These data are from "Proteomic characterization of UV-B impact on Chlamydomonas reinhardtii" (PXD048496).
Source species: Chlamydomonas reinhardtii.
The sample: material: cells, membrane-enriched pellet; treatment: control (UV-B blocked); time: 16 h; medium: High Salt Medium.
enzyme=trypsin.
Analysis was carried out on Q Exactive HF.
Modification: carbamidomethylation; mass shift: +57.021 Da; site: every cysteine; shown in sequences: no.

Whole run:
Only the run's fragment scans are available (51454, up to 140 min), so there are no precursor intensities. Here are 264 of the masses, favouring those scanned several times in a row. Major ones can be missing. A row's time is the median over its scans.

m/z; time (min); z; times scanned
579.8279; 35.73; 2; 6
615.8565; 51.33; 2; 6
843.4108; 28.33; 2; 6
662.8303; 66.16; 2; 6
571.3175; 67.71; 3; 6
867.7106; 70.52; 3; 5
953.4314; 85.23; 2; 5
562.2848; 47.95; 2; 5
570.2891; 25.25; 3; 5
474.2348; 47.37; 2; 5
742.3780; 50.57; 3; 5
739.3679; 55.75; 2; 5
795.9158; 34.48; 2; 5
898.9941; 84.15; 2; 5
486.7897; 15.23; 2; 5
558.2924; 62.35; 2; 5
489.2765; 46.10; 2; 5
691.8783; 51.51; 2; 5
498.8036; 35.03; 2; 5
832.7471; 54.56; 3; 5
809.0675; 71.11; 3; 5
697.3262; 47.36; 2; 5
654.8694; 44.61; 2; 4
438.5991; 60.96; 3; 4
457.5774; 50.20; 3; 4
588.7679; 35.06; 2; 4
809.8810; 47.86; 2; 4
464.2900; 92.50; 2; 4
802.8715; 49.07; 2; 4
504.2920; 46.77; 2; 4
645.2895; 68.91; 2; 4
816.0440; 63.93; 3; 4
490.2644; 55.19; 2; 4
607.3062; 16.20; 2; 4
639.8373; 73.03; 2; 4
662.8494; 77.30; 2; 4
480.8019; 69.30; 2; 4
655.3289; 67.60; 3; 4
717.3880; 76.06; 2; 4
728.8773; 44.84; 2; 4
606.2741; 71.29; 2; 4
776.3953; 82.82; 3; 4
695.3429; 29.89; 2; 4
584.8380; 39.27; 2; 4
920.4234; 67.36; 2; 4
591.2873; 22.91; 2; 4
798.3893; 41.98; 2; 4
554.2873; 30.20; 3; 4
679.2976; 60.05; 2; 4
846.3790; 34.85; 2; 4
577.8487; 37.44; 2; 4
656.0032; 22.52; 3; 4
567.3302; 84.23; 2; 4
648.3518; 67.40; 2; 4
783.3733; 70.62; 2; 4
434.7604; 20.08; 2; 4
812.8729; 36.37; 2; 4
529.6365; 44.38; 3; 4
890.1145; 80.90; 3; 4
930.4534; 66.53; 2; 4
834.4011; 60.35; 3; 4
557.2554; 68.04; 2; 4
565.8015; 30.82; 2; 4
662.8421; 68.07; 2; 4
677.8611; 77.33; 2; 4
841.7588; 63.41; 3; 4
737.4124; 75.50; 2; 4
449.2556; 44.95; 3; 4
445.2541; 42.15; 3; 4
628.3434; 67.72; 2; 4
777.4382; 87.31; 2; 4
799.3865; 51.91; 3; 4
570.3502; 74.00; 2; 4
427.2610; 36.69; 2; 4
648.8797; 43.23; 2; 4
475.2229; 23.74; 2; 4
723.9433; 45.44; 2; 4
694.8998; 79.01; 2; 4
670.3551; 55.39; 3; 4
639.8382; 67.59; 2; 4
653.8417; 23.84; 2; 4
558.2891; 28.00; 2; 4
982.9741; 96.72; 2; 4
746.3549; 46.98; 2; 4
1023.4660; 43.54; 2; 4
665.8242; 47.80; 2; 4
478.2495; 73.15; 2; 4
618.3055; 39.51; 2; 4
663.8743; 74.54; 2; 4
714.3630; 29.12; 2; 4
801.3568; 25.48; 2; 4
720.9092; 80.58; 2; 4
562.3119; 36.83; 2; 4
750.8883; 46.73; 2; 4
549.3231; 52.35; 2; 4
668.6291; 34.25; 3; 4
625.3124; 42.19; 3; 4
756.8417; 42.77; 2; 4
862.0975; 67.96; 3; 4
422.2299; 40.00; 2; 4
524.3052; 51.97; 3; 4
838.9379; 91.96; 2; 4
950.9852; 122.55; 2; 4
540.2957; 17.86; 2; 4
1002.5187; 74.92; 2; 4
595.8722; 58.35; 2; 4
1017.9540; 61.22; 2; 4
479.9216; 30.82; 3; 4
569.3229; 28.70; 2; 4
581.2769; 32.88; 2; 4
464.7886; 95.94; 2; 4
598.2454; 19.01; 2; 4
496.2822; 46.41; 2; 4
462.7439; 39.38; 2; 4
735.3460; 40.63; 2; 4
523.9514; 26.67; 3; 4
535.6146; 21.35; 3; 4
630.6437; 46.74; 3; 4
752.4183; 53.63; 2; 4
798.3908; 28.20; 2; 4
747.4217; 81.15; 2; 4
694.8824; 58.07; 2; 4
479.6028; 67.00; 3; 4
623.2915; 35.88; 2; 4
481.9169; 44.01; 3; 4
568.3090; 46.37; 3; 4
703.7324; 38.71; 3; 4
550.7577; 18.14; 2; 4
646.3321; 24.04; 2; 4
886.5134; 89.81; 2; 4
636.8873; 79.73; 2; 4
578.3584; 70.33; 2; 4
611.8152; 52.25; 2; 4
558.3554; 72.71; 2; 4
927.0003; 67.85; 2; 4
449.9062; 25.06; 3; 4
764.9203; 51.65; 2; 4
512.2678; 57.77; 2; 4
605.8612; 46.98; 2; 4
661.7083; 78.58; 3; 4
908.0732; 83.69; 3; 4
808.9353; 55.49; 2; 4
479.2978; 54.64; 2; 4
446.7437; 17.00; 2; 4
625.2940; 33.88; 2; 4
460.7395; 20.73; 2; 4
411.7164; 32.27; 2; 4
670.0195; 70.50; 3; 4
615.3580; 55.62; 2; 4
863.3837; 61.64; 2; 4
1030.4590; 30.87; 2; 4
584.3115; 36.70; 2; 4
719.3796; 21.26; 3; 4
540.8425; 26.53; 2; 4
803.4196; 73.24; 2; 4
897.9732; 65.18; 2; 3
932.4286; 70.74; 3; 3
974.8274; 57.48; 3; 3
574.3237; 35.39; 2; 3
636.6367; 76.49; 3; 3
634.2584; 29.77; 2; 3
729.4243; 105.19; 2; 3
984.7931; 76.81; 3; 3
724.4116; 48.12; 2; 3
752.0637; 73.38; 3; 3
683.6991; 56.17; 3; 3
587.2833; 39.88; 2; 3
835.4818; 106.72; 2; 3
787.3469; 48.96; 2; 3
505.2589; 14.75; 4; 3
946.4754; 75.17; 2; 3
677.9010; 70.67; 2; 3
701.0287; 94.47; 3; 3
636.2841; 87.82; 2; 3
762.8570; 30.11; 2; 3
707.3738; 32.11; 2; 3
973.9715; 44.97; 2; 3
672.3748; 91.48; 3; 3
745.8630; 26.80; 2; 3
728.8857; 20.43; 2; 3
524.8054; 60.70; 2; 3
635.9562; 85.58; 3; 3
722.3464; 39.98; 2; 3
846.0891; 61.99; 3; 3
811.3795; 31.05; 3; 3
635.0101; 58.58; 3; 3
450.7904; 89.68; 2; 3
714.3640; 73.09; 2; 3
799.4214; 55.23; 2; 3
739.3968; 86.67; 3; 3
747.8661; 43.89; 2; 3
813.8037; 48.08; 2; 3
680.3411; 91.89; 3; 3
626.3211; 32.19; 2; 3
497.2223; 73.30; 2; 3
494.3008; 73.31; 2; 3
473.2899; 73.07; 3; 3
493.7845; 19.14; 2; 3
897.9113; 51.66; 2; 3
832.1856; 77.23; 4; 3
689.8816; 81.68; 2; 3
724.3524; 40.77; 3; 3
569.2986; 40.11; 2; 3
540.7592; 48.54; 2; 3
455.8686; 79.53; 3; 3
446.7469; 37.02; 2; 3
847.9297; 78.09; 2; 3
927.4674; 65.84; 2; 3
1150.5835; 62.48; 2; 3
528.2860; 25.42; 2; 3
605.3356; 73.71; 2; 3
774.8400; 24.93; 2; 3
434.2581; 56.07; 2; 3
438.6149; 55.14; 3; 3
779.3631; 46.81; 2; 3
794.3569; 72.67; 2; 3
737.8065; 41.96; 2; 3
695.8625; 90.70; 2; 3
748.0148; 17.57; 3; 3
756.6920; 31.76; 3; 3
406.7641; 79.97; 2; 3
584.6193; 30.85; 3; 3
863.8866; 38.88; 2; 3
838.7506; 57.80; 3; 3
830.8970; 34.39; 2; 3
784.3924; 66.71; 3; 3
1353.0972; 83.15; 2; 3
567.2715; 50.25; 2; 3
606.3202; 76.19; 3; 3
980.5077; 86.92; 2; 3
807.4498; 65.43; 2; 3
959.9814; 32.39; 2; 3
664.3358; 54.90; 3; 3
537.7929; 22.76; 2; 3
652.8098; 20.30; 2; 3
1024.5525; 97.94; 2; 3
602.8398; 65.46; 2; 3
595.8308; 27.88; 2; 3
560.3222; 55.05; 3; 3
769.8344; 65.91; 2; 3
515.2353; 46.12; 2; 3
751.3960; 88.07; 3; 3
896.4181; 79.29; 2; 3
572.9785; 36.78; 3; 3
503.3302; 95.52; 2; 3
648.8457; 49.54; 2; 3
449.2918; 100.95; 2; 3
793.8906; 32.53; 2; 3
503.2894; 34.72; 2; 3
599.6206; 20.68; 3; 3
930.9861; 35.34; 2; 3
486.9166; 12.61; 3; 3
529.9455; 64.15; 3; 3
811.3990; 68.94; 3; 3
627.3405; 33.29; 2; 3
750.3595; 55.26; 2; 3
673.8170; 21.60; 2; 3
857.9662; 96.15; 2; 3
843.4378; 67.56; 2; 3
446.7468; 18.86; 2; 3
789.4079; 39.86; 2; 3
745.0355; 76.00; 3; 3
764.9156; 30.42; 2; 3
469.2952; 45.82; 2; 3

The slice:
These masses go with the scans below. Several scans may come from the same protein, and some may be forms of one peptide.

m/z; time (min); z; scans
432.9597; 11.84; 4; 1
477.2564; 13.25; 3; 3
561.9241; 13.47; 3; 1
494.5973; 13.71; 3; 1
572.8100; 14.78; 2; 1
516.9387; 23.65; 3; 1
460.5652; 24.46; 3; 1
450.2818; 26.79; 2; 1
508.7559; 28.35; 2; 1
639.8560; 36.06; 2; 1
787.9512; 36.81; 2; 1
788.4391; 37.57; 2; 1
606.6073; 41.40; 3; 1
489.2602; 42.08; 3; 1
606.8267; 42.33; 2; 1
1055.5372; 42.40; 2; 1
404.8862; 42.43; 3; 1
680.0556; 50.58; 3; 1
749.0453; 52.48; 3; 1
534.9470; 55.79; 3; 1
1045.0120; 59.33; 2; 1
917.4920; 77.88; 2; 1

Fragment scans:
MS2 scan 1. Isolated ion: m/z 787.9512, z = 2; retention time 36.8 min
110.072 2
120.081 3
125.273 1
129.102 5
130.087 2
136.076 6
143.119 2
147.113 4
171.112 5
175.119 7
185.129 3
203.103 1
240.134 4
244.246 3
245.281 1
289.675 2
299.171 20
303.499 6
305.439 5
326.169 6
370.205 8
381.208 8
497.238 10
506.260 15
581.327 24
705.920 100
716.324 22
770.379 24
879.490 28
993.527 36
Explained peaks: {"y1 +K": 147.11, "y5": 581.33, "y9": 879.49, "y10 +N": 993.53, "b2 +VA": 171.11, "b3 +Q": 299.17, "y1-H2O": 129.10, "y1-NH3": 130.09, "b4-NH3": 381.21, "a2": 143.12, "int(AQVA)": 370.21, "imm(Y)": 136.08}
Likeliest peptide: VAQVALNGAAVTYAVK (fairly high)

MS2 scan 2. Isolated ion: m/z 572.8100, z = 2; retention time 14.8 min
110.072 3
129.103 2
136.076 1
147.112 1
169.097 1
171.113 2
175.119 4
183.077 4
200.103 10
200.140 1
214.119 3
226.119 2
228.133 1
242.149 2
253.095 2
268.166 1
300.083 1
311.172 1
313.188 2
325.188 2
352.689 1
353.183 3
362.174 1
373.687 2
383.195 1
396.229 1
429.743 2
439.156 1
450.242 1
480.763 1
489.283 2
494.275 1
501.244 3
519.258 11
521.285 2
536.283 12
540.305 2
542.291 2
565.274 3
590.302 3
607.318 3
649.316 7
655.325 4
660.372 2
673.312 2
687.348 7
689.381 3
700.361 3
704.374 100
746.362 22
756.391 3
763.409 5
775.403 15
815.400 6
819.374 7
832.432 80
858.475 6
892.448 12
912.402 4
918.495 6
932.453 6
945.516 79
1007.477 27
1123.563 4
Explained peaks: {"y1 +R": 175.12, "y4 +PYT": 536.28, "y5 +A": 607.32, "y6 +P": 704.37, "y6^2+": 352.69, "y7 +A": 775.40, "y8 +G": 832.43, "y9 +L": 945.52, "b2 +AQ": 200.10, "b3 +L": 313.19, "y4-NH3": 519.26, "y6-NH3": 687.35, "y8-NH3": 815.40, "b2-NH3": 183.08, "b4-NH3": 353.18, "int(AP)": 169.10, "int(LG)": 171.11, "int(GAP)": 226.12, "int(QL)": 242.15, "int(PYT)": 362.17, "imm(Y)": 136.08}
Likeliest peptide: AQLGAPAPYTR (high)
Probable co-eluting peptide: HDELEAQFR (2+), giving b2 253.10, y4 521.29, y6 763.41, y7 892.45, y8 1007.48

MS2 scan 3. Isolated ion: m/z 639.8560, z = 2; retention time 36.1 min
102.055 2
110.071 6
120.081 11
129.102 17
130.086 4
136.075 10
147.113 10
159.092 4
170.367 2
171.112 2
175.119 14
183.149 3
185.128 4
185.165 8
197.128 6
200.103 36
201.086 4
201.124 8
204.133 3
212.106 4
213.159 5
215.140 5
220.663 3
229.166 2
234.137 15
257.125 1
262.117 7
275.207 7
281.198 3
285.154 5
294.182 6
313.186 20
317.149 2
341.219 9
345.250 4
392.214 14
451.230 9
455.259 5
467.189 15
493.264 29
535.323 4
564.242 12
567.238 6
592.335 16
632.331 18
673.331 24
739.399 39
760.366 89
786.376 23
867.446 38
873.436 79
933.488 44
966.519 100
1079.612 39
Explained peaks: {"y1 +K": 147.11, "y4 +GTS": 392.21, "y5 +T": 493.26, "y6 +V": 592.34, "y7 +F": 739.40, "y8 +Q": 867.45, "y9 +V": 966.52, "y10 +L": 1079.61, "b2 +AQ": 200.10, "b3 +L": 313.19, "y1-H2O": 129.10, "y1-NH3": 130.09, "int(LV-CO)": 185.17, "int(VT)": 201.12, "int(LV)": 213.16, "int(QLV)": 341.22, "imm(F)": 120.08}
Likeliest peptide: AQLVQFVTGTSK (high)

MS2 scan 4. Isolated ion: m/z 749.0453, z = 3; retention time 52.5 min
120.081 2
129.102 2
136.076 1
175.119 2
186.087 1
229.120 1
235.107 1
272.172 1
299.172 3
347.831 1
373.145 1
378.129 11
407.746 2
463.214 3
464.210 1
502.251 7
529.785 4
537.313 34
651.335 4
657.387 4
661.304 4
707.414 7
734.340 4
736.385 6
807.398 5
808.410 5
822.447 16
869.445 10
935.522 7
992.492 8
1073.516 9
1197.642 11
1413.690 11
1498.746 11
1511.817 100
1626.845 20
Explained peaks: {"y1 +R": 175.12, "y7^2+": 407.75, "y9^2+ +ED": 529.79, "y13": 1511.82, "y14 +D": 1626.85, "b3 +FDD": 378.13, "y15-NH3^2+": 869.45, "a2": 235.11, "int(DL)": 229.12, "imm(F)": 120.08}
Likeliest peptide: FDDLQDPLKDEDVAEALRR (fairly high)

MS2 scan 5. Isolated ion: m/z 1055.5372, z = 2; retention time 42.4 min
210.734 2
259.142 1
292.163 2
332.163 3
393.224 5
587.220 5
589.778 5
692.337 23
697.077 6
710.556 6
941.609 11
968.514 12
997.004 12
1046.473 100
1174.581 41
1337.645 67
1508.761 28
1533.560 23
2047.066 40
Explained peaks: {"y3 +FAR": 393.22, "y6 +SPD": 692.34, "y11": 1174.58, "y12 +Y": 1337.65, "int(YK)": 292.16, "int(LM[Oxidation]A)": 332.16}
Likeliest peptide: TVLM[Oxidation]AAGLYKPAADSPDFAR (fairly high)

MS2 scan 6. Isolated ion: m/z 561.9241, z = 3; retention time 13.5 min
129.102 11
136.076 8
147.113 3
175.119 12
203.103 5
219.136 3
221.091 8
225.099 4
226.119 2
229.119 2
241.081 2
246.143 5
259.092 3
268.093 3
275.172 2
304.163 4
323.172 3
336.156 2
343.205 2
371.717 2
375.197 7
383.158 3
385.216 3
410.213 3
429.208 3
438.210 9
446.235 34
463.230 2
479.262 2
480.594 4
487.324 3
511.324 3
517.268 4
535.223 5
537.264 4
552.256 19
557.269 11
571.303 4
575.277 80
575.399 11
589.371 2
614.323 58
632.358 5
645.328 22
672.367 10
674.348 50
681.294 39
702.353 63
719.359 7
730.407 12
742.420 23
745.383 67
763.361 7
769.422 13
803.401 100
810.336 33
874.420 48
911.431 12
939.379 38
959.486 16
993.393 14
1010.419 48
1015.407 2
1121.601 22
Explained peaks: {"y1 +R": 175.12, "y2 +E": 304.16, "y3 +A": 375.20, "y4 +A": 446.24, "y5 +E": 575.28, "y6 +V": 674.35, "y7 +A": 745.38, "y8 +E": 874.42, "b2 +SH": 225.10, "b5 +GGV": 438.21, "b6 +N": 552.26, "b7 +E": 681.29, "b8 +E": 810.34, "b9 +E": 939.38, "b10 +A": 1010.42, "y4-NH3": 429.21, "y5-H2O": 557.27, "b6-NH3": 535.22, "b10-NH3": 993.39, "a5": 410.21, "int(VE)": 229.12, "int(EE-H2O)": 241.08, "int(EE)": 259.09}
Likeliest peptide: SHGGVNEEEAVEAAER (high)

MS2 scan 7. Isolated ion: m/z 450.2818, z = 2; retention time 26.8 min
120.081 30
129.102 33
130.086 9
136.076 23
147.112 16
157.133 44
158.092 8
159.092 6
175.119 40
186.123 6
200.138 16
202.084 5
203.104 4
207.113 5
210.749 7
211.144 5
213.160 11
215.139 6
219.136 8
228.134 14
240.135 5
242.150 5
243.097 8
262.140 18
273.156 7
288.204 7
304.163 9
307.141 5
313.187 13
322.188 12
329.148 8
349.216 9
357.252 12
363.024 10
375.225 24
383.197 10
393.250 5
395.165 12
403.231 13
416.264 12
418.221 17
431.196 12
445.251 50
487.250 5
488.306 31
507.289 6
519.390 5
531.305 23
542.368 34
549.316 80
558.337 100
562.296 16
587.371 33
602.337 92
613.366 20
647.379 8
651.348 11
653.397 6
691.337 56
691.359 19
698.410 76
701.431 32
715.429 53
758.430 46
Explained peaks: {"y1 +K": 147.11, "y2 +D": 262.14, "y3 +L": 375.23, "y4 +L": 488.31, "y5 +V": 587.37, "y6 +Q": 715.43, "b3 +AIQ": 313.19, "y1-H2O": 129.10, "y1-NH3": 130.09, "y6-NH3": 698.41, "y6-H2O^2+": 349.22, "a2": 157.13}
Likeliest peptide: AIQVLLDK (high)

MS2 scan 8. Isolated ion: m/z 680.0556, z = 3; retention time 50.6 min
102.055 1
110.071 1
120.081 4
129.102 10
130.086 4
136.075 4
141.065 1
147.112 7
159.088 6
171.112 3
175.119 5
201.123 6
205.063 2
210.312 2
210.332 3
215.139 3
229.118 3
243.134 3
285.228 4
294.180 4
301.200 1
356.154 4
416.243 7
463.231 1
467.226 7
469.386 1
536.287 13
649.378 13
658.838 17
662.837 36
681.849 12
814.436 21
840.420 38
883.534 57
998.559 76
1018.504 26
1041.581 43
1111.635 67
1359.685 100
Explained peaks: {"y1 +K": 147.11, "y8": 883.53, "y9 +D": 998.56, "y10 +L": 1111.64, "b2 +DI": 229.12, "b7": 814.44, "y1-H2O": 129.10, "y1-NH3": 130.09, "a2": 201.12, "imm(E)": 102.06}
Likeliest peptide: DIKLENTLLDSSPRPLVK (fairly high)

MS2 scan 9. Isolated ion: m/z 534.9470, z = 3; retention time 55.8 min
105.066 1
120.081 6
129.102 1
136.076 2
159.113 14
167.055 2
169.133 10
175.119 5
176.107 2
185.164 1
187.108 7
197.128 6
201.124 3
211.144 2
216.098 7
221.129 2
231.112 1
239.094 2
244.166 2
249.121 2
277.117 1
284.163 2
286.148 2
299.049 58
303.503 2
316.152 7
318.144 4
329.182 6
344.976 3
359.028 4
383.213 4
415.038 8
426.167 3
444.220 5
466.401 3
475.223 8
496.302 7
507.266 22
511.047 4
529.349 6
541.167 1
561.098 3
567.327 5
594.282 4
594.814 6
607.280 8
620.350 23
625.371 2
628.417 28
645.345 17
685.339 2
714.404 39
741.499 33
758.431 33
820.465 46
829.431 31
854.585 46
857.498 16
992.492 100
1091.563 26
Explained peaks: {"y1 +R": 175.12, "y3 +HA": 383.21, "y4 +L": 496.30, "y6 +FA": 714.40, "y7 +D": 829.43, "y8 +Y": 992.49, "y9 +V": 1091.56, "y10^2+ +P": 594.81, "b2 +SV": 187.11, "b3 +E": 316.15, "a2": 159.11, "int(YDF)": 426.17, "imm(F)": 120.08, "imm(Y)": 136.08}
Likeliest peptide: SVEVPVYDFALHAR (high)

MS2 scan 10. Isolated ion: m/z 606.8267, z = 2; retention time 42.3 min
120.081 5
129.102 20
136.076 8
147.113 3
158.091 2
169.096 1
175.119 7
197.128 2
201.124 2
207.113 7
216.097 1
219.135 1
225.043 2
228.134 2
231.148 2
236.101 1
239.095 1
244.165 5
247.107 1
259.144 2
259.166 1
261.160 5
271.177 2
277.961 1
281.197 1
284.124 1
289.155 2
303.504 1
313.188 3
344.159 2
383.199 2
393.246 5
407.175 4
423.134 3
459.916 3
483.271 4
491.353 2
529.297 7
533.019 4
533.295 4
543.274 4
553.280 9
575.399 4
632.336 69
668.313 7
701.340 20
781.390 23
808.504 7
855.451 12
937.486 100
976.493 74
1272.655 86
Explained peaks: {"y1 +K": 147.11, "y3 +FV": 393.25, "y4 +C": 553.28, "y5 +D": 668.31, "y6 +L": 781.39, "y8 +GV": 937.49, "y9^2+ +K": 533.30, "y1-H2O": 129.10, "b2-NH3": 259.14, "int(CFV)": 407.18, "int(DCF)": 423.13, "imm(F)": 120.08}
Likeliest peptide: FKGVLDCFVK (high)

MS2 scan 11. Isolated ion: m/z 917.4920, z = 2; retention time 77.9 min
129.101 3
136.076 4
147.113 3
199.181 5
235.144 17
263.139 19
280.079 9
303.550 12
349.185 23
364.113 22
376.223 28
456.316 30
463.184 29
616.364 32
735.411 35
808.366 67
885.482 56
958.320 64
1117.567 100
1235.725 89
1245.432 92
Explained peaks: {"y1 +K": 147.11, "y8": 808.37, "y11 +PVL": 1117.57, "b2 +YV": 263.14, "b3 +L": 376.22, "y1-H2O": 129.10, "a2": 235.14, "imm(Y)": 136.08}
Likeliest peptide: YVLLLDPVLGTGNTACK (fairly high)

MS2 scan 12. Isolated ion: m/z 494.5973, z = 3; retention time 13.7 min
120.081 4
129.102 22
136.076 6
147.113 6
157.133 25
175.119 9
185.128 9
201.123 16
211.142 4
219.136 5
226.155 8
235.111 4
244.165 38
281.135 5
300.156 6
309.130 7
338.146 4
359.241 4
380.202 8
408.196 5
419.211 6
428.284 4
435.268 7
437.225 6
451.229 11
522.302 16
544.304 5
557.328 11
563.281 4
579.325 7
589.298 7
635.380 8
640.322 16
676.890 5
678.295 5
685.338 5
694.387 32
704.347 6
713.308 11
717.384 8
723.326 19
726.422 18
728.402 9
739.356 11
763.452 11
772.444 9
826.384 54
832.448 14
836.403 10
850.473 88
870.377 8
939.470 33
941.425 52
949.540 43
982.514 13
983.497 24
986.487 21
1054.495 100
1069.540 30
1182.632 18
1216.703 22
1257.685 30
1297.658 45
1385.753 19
Explained peaks: {"y1 +K": 147.11, "y2 +P": 244.17, "y4 +AL": 428.28, "y5 +E": 557.33, "y6 +H": 694.39, "y8 +CK": 982.51, "y9 +S": 1069.54, "y10 +L": 1182.63, "y11 +D": 1297.66, "b2 +AL": 185.13, "b3 +D": 300.16, "b9": 1054.50, "y1-H2O": 129.10, "y2-H2O": 226.16, "y11-H2O^2+": 640.32, "a2": 157.13, "int(HEA)": 338.15, "int(HEAL)": 451.23}
Likeliest peptide: ALDLSCKHEALPK (high)

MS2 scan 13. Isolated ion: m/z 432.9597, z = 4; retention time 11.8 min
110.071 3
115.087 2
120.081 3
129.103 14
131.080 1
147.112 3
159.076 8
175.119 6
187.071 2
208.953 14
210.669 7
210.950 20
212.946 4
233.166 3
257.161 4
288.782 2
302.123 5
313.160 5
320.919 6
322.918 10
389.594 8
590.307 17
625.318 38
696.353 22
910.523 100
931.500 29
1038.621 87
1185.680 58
Explained peaks: {"y1 +R": 175.12, "y6": 625.32, "y6^2+": 313.16, "y7 +A": 696.35, "b2 +DA": 187.07, "a2": 159.08, "imm(H)": 110.07}
Likeliest peptide: DAADPHAAAAAAAGAGQHR (low)

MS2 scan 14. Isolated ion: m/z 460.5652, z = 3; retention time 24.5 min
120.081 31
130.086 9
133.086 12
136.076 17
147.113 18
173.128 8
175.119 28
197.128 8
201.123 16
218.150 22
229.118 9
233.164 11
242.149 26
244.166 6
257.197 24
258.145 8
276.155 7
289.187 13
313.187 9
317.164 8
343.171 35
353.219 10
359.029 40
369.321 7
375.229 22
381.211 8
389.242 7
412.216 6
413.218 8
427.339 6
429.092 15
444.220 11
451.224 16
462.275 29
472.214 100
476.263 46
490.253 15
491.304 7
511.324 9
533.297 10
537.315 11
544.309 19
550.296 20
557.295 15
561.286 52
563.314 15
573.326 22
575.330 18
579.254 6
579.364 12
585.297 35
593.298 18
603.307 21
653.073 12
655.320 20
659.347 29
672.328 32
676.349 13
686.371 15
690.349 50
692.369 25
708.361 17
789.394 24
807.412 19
Explained peaks: {"y1 +K": 147.11, "y2 +E": 276.16, "y3 +V": 375.23, "y4 +D": 490.25, "y5 +A": 561.29, "y6 +F": 708.36, "b3 +RAD": 343.17, "b4 +E": 472.21, "b5 +L": 585.30, "b6 +S": 672.33, "y1-NH3": 130.09, "y2-H2O": 258.15, "y6-H2O": 690.35, "a4": 444.22, "imm(F)": 120.08}
Likeliest peptide: RADELSFADVEK (high)

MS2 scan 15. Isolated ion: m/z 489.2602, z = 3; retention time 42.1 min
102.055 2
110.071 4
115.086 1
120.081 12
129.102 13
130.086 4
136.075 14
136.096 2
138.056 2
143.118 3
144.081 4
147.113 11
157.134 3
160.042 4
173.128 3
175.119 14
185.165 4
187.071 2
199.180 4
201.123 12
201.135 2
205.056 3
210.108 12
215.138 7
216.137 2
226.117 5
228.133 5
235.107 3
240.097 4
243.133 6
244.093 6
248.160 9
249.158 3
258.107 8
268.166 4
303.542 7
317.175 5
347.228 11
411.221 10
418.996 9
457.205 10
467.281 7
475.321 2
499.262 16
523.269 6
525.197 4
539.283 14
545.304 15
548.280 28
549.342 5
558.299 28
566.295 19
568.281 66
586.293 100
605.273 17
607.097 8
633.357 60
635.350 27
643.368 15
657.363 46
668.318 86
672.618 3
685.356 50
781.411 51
Explained peaks: {"y1 +K": 147.11, "y2 +T": 248.16, "y3 +Y": 411.22, "y4 +Q": 539.28, "y5 +E": 668.32, "y6 +I": 781.41, "b5": 499.26, "b6 +S": 586.29, "b7 +V": 685.36, "y1-H2O": 129.10, "y1-NH3": 130.09, "b6-H2O": 568.28, "a6": 558.30, "a7": 657.36, "int(IE-CO)": 215.14, "int(EQ-H2O)": 240.10, "int(IE)": 243.13, "int(EQ)": 258.11, "imm(E)": 102.06, "imm(Y)": 136.08}
Likeliest peptide: GRDVASVIEQYTK (high)

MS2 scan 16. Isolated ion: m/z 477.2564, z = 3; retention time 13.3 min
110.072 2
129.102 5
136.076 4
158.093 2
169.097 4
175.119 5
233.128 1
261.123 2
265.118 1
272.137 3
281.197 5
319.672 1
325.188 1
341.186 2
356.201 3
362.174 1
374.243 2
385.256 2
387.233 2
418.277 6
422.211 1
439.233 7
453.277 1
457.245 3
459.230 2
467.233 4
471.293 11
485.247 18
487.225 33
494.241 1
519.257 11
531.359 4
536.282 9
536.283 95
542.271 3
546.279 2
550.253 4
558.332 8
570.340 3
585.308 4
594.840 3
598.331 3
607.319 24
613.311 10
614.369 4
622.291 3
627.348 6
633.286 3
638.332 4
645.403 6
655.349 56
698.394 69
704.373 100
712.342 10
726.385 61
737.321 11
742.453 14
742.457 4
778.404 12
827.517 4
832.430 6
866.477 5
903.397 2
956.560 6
Compared with scan 2, the neutral mass is about 285.14 Da heavier. The peaks in common include scan 2's y1, y4, y5, y6 and y8. Shifted by that mass: that scan's b2 to 485.25 (b4 here), b3 to 598.33 (b5 here).
Explained peaks: {"y1 +R": 175.12, "y3 +YT": 439.23, "y4 +P": 536.28, "y5 +A": 607.32, "y6 +P": 704.37, "y8 +GA": 832.43, "b4": 485.25, "b5 +L": 598.33, "b6 +G": 655.35, "b7 +A": 726.39, "y1-NH3": 158.09, "y4-NH3": 519.26, "b4-H2O": 467.23, "b6-NH3": 638.33, "a7": 698.39, "int(AP)": 169.10, "int(PY-CO)": 233.13, "int(PY)": 261.12, "int(YT)": 265.12, "int(RAQ)": 356.20, "int(PYT)": 362.17, "imm(Y)": 136.08}
Likeliest peptide: ERAQLGAPAPYTR (high)

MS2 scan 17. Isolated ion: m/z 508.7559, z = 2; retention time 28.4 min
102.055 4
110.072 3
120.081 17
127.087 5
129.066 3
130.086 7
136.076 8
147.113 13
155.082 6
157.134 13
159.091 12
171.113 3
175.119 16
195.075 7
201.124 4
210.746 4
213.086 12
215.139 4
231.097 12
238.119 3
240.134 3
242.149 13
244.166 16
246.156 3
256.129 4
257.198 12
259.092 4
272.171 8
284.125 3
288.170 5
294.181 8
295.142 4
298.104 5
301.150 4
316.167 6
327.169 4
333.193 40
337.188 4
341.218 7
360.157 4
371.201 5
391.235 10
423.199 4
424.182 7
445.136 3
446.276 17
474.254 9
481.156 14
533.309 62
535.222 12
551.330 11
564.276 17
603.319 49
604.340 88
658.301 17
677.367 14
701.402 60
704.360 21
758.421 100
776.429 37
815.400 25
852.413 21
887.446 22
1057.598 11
Explained peaks: {"y1 +K": 147.11, "y2 +W": 333.19, "y3 +L": 446.28, "y4 +S": 533.31, "y5 +A": 604.34, "y6 +P": 701.40, "y7 +G": 758.42, "b2 +EE": 259.09, "y1-NH3": 130.09, "y2-NH3": 316.17, "y7-NH3^2+": 371.20, "b3-H2O": 298.10, "a1": 102.06, "a2": 231.10, "int(GP-CO)": 127.09, "int(GP)": 155.08, "int(SL)": 201.12, "int(PAS-H2O)": 238.12, "int(PAS)": 256.13, "int(EGP)": 284.13, "imm(W)": 159.09}
Likeliest peptide: EEGPASLWK (high)

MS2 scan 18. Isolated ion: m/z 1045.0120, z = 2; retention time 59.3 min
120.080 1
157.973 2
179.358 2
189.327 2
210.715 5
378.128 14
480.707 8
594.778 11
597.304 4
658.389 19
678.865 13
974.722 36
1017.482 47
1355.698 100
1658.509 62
Explained peaks: {"y6": 658.39, "y9 +DED": 1017.48, "y12 +PLK": 1355.70, "b3 +FDD": 378.13, "imm(F)": 120.08}
Likeliest peptide: FDDLQDPLKDEDVAEALR (low)

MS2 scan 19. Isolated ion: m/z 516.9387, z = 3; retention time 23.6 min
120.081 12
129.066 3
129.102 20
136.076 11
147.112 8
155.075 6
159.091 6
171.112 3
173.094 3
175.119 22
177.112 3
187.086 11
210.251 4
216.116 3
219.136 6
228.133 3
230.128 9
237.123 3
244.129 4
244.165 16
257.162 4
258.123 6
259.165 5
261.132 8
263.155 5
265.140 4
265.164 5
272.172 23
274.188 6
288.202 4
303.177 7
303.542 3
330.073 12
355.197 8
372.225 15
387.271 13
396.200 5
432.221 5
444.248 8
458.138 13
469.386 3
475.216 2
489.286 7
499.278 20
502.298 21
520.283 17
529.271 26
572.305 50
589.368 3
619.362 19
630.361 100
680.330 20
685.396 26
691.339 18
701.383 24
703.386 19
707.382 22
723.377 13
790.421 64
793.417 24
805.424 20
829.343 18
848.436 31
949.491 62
Explained peaks: {"y1 +K": 147.11, "y2 +P": 244.17, "y3 +Q": 372.23, "y5 +AE": 572.31, "y6 +L": 685.40, "y7 +Y": 848.44, "y8 +T": 949.49, "b2 +AW": 258.12, "y1-H2O": 129.10, "y3-NH3": 355.20, "a2": 230.13, "int(VDKT)": 444.25, "imm(Y)": 136.08, "imm(W)": 159.09}
Likeliest peptide: AWVDKTYLAEQPK (high)

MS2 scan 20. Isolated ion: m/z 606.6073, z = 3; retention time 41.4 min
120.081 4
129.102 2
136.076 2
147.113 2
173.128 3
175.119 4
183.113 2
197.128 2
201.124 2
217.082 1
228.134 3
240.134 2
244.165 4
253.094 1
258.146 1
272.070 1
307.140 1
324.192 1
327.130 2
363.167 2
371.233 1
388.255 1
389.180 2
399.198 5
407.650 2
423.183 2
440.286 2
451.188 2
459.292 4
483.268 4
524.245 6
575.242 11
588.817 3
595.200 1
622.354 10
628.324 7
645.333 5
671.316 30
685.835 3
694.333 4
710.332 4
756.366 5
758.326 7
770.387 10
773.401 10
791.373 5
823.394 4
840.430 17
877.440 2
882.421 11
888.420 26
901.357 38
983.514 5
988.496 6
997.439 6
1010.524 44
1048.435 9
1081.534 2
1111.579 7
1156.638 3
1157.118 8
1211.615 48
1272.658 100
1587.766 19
Explained peaks: {"y1 +R": 175.12, "y4 +YAD": 524.25, "y5 +F": 671.32, "y6 +V": 770.39, "b5": 575.24, "b8 +PND": 901.36, "b8^2+": 451.19, "b9 +F": 1048.44, "int(PND)": 327.13, "imm(F)": 120.08, "imm(Y)": 136.08}
Likeliest peptide: DRDTSPNDFVFYADR (fairly high)

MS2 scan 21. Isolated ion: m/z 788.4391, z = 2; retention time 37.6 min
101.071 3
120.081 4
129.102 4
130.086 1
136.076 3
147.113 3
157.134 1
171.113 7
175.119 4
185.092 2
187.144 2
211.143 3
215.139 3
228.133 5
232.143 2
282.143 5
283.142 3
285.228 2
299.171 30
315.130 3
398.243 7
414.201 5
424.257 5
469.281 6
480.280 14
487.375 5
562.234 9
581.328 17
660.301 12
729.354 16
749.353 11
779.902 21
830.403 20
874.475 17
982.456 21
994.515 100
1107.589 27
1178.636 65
Relative to scan 1, this peptide measures about 0.98 Da heavier. The peaks in common include scan 1's b2, b3, y1 and y5. Shifted by that mass: scan 1's y10 to 994.52.
Explained peaks: {"y1 +K": 147.11, "y4 +YAV": 480.28, "y5 +T": 581.33, "y10": 994.52, "y11 +L": 1107.59, "y12 +A": 1178.64, "b2 +VA": 171.11, "b3 +Q": 299.17, "b4 +V": 398.24, "b5 +A": 469.28, "y1-H2O": 129.10, "y1-NH3": 130.09, "b3-NH3": 282.14, "int(QV)": 228.13, "int(N[Deamidated]GAA)": 315.13, "imm(Q)": 101.07, "imm(Y)": 136.08}
Likeliest peptide: VAQVALN[Deamidated]GAAVTYAVK (fairly high)

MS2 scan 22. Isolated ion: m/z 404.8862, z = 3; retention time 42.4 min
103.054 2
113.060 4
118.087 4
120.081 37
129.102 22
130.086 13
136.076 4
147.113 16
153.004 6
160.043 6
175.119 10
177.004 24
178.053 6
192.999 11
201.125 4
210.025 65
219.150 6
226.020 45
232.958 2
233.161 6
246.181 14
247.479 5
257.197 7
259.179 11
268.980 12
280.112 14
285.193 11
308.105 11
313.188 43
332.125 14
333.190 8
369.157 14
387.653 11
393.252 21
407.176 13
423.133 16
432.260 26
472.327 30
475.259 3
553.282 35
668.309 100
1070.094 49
Same neutral mass as scan 10, in a different charge state and at about the same time. Recurring here: scan 10's y1, y3, y4 and y5.
Explained peaks: {"y1 +K": 147.11, "y2 +V": 246.18, "y3 +F": 393.25, "y4 +C": 553.28, "y5 +D": 668.31, "b3 +FKG": 333.19, "b4 +V": 432.26, "y1-H2O": 129.10, "y1-NH3": 130.09, "int(KGV)": 285.19, "int(CFV)": 407.18, "int(DCF)": 423.13, "imm(F)": 120.08}
Likeliest peptide: FKGVLDCFVK (high)

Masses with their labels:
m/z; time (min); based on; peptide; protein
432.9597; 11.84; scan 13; DAADPHAAAAAAAGAGQHR (uncertain); HECT-type E3 ubiquitin transferase (A0A2K3E5J0), if the peptide is right
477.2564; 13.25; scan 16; ERAQLGAPAPYTR; Cytochrome b-c1 complex subunit 7 (A8HX89)
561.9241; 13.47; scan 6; SHGGVNEEEAVEAAER; Uridine kinase (A0A2K3CV13)
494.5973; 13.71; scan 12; ALDLSCKHEALPK; Cytochrome b-c1 complex subunit 7 (A8HX89)
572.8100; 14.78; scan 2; AQLGAPAPYTR; Cytochrome b-c1 complex subunit 7 (A8HX89)
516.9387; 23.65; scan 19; AWVDKTYLAEQPK; Peptidase M3A/M3B catalytic domain-containing protein (A0A2K3E673)
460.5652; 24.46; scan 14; RADELSFADVEK; dihydrolipoyllysine-residue succinyltransferase (A8ITS8)
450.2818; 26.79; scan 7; AIQVLLDK; Uridine kinase (A0A2K3CV13)
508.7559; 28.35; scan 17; EEGPASLWK; Uncharacterized protein (A8J1X0)
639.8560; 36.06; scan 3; AQLVQFVTGTSK; HECT-type E3 ubiquitin transferase (A0A2K3E5J0)
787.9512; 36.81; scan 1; VAQVALNGAAVTYAVK; Pherophorin domain-containing protein (A0A2K3D849)
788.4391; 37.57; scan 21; VAQVALN[Deamidated]GAAVTYAVK; Pherophorin domain-containing protein (A0A2K3D849)
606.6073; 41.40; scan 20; DRDTSPNDFVFYADR; Uridine kinase (A0A2K3CV13)
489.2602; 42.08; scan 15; GRDVASVIEQYTK; Uridine kinase (A0A2K3CV13)
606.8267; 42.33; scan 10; FKGVLDCFVK; Uncharacterized protein (A8J1X0)
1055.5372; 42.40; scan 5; TVLM[Oxidation]AAGLYKPAADSPDFAR; Uncharacterized protein (A8JDN4)
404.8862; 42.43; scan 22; FKGVLDCFVK; Uncharacterized protein (A8J1X0)
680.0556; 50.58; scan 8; DIKLENTLLDSSPRPLVK; Sac3
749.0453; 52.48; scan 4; FDDLQDPLKDEDVAEALRR; Cytochrome b-c1 complex subunit 7 (A8HX89)
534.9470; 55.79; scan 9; SVEVPVYDFALHAR; Uridine kinase (A0A2K3CV13)
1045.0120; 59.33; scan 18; FDDLQDPLKDEDVAEALR (uncertain); Cytochrome b-c1 complex subunit 7 (A8HX89), if the peptide is right
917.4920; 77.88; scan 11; YVLLLDPVLGTGNTACK; Uridine kinase (A0A2K3CV13)

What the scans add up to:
- Scans 2, 4, 12 and 16: 4 peptides of Cytochrome b-c1 complex subunit 7 (CHLRE_06g262700v5, A8HX89). These scans cover residues 35-53, 69-81 and 107-119 of its 123 residues. Scan 18 may belong here too.
- Scans 6, 7, 9, 11, 15 and 20: 6 peptides of Uridine kinase (CHLRE_16g681850v5, A0A2K3CV13). These scans cover residues 5-20, 115-128, 184-196, 269-283 and 372-396 of its 455 residues.
- Scans 10, 17 and 22: 2 peptides of Uncharacterized protein (CHLRE_06g278750v5, A8J1X0). These scans cover residues 63-71 and 244-253 of its 298 residues.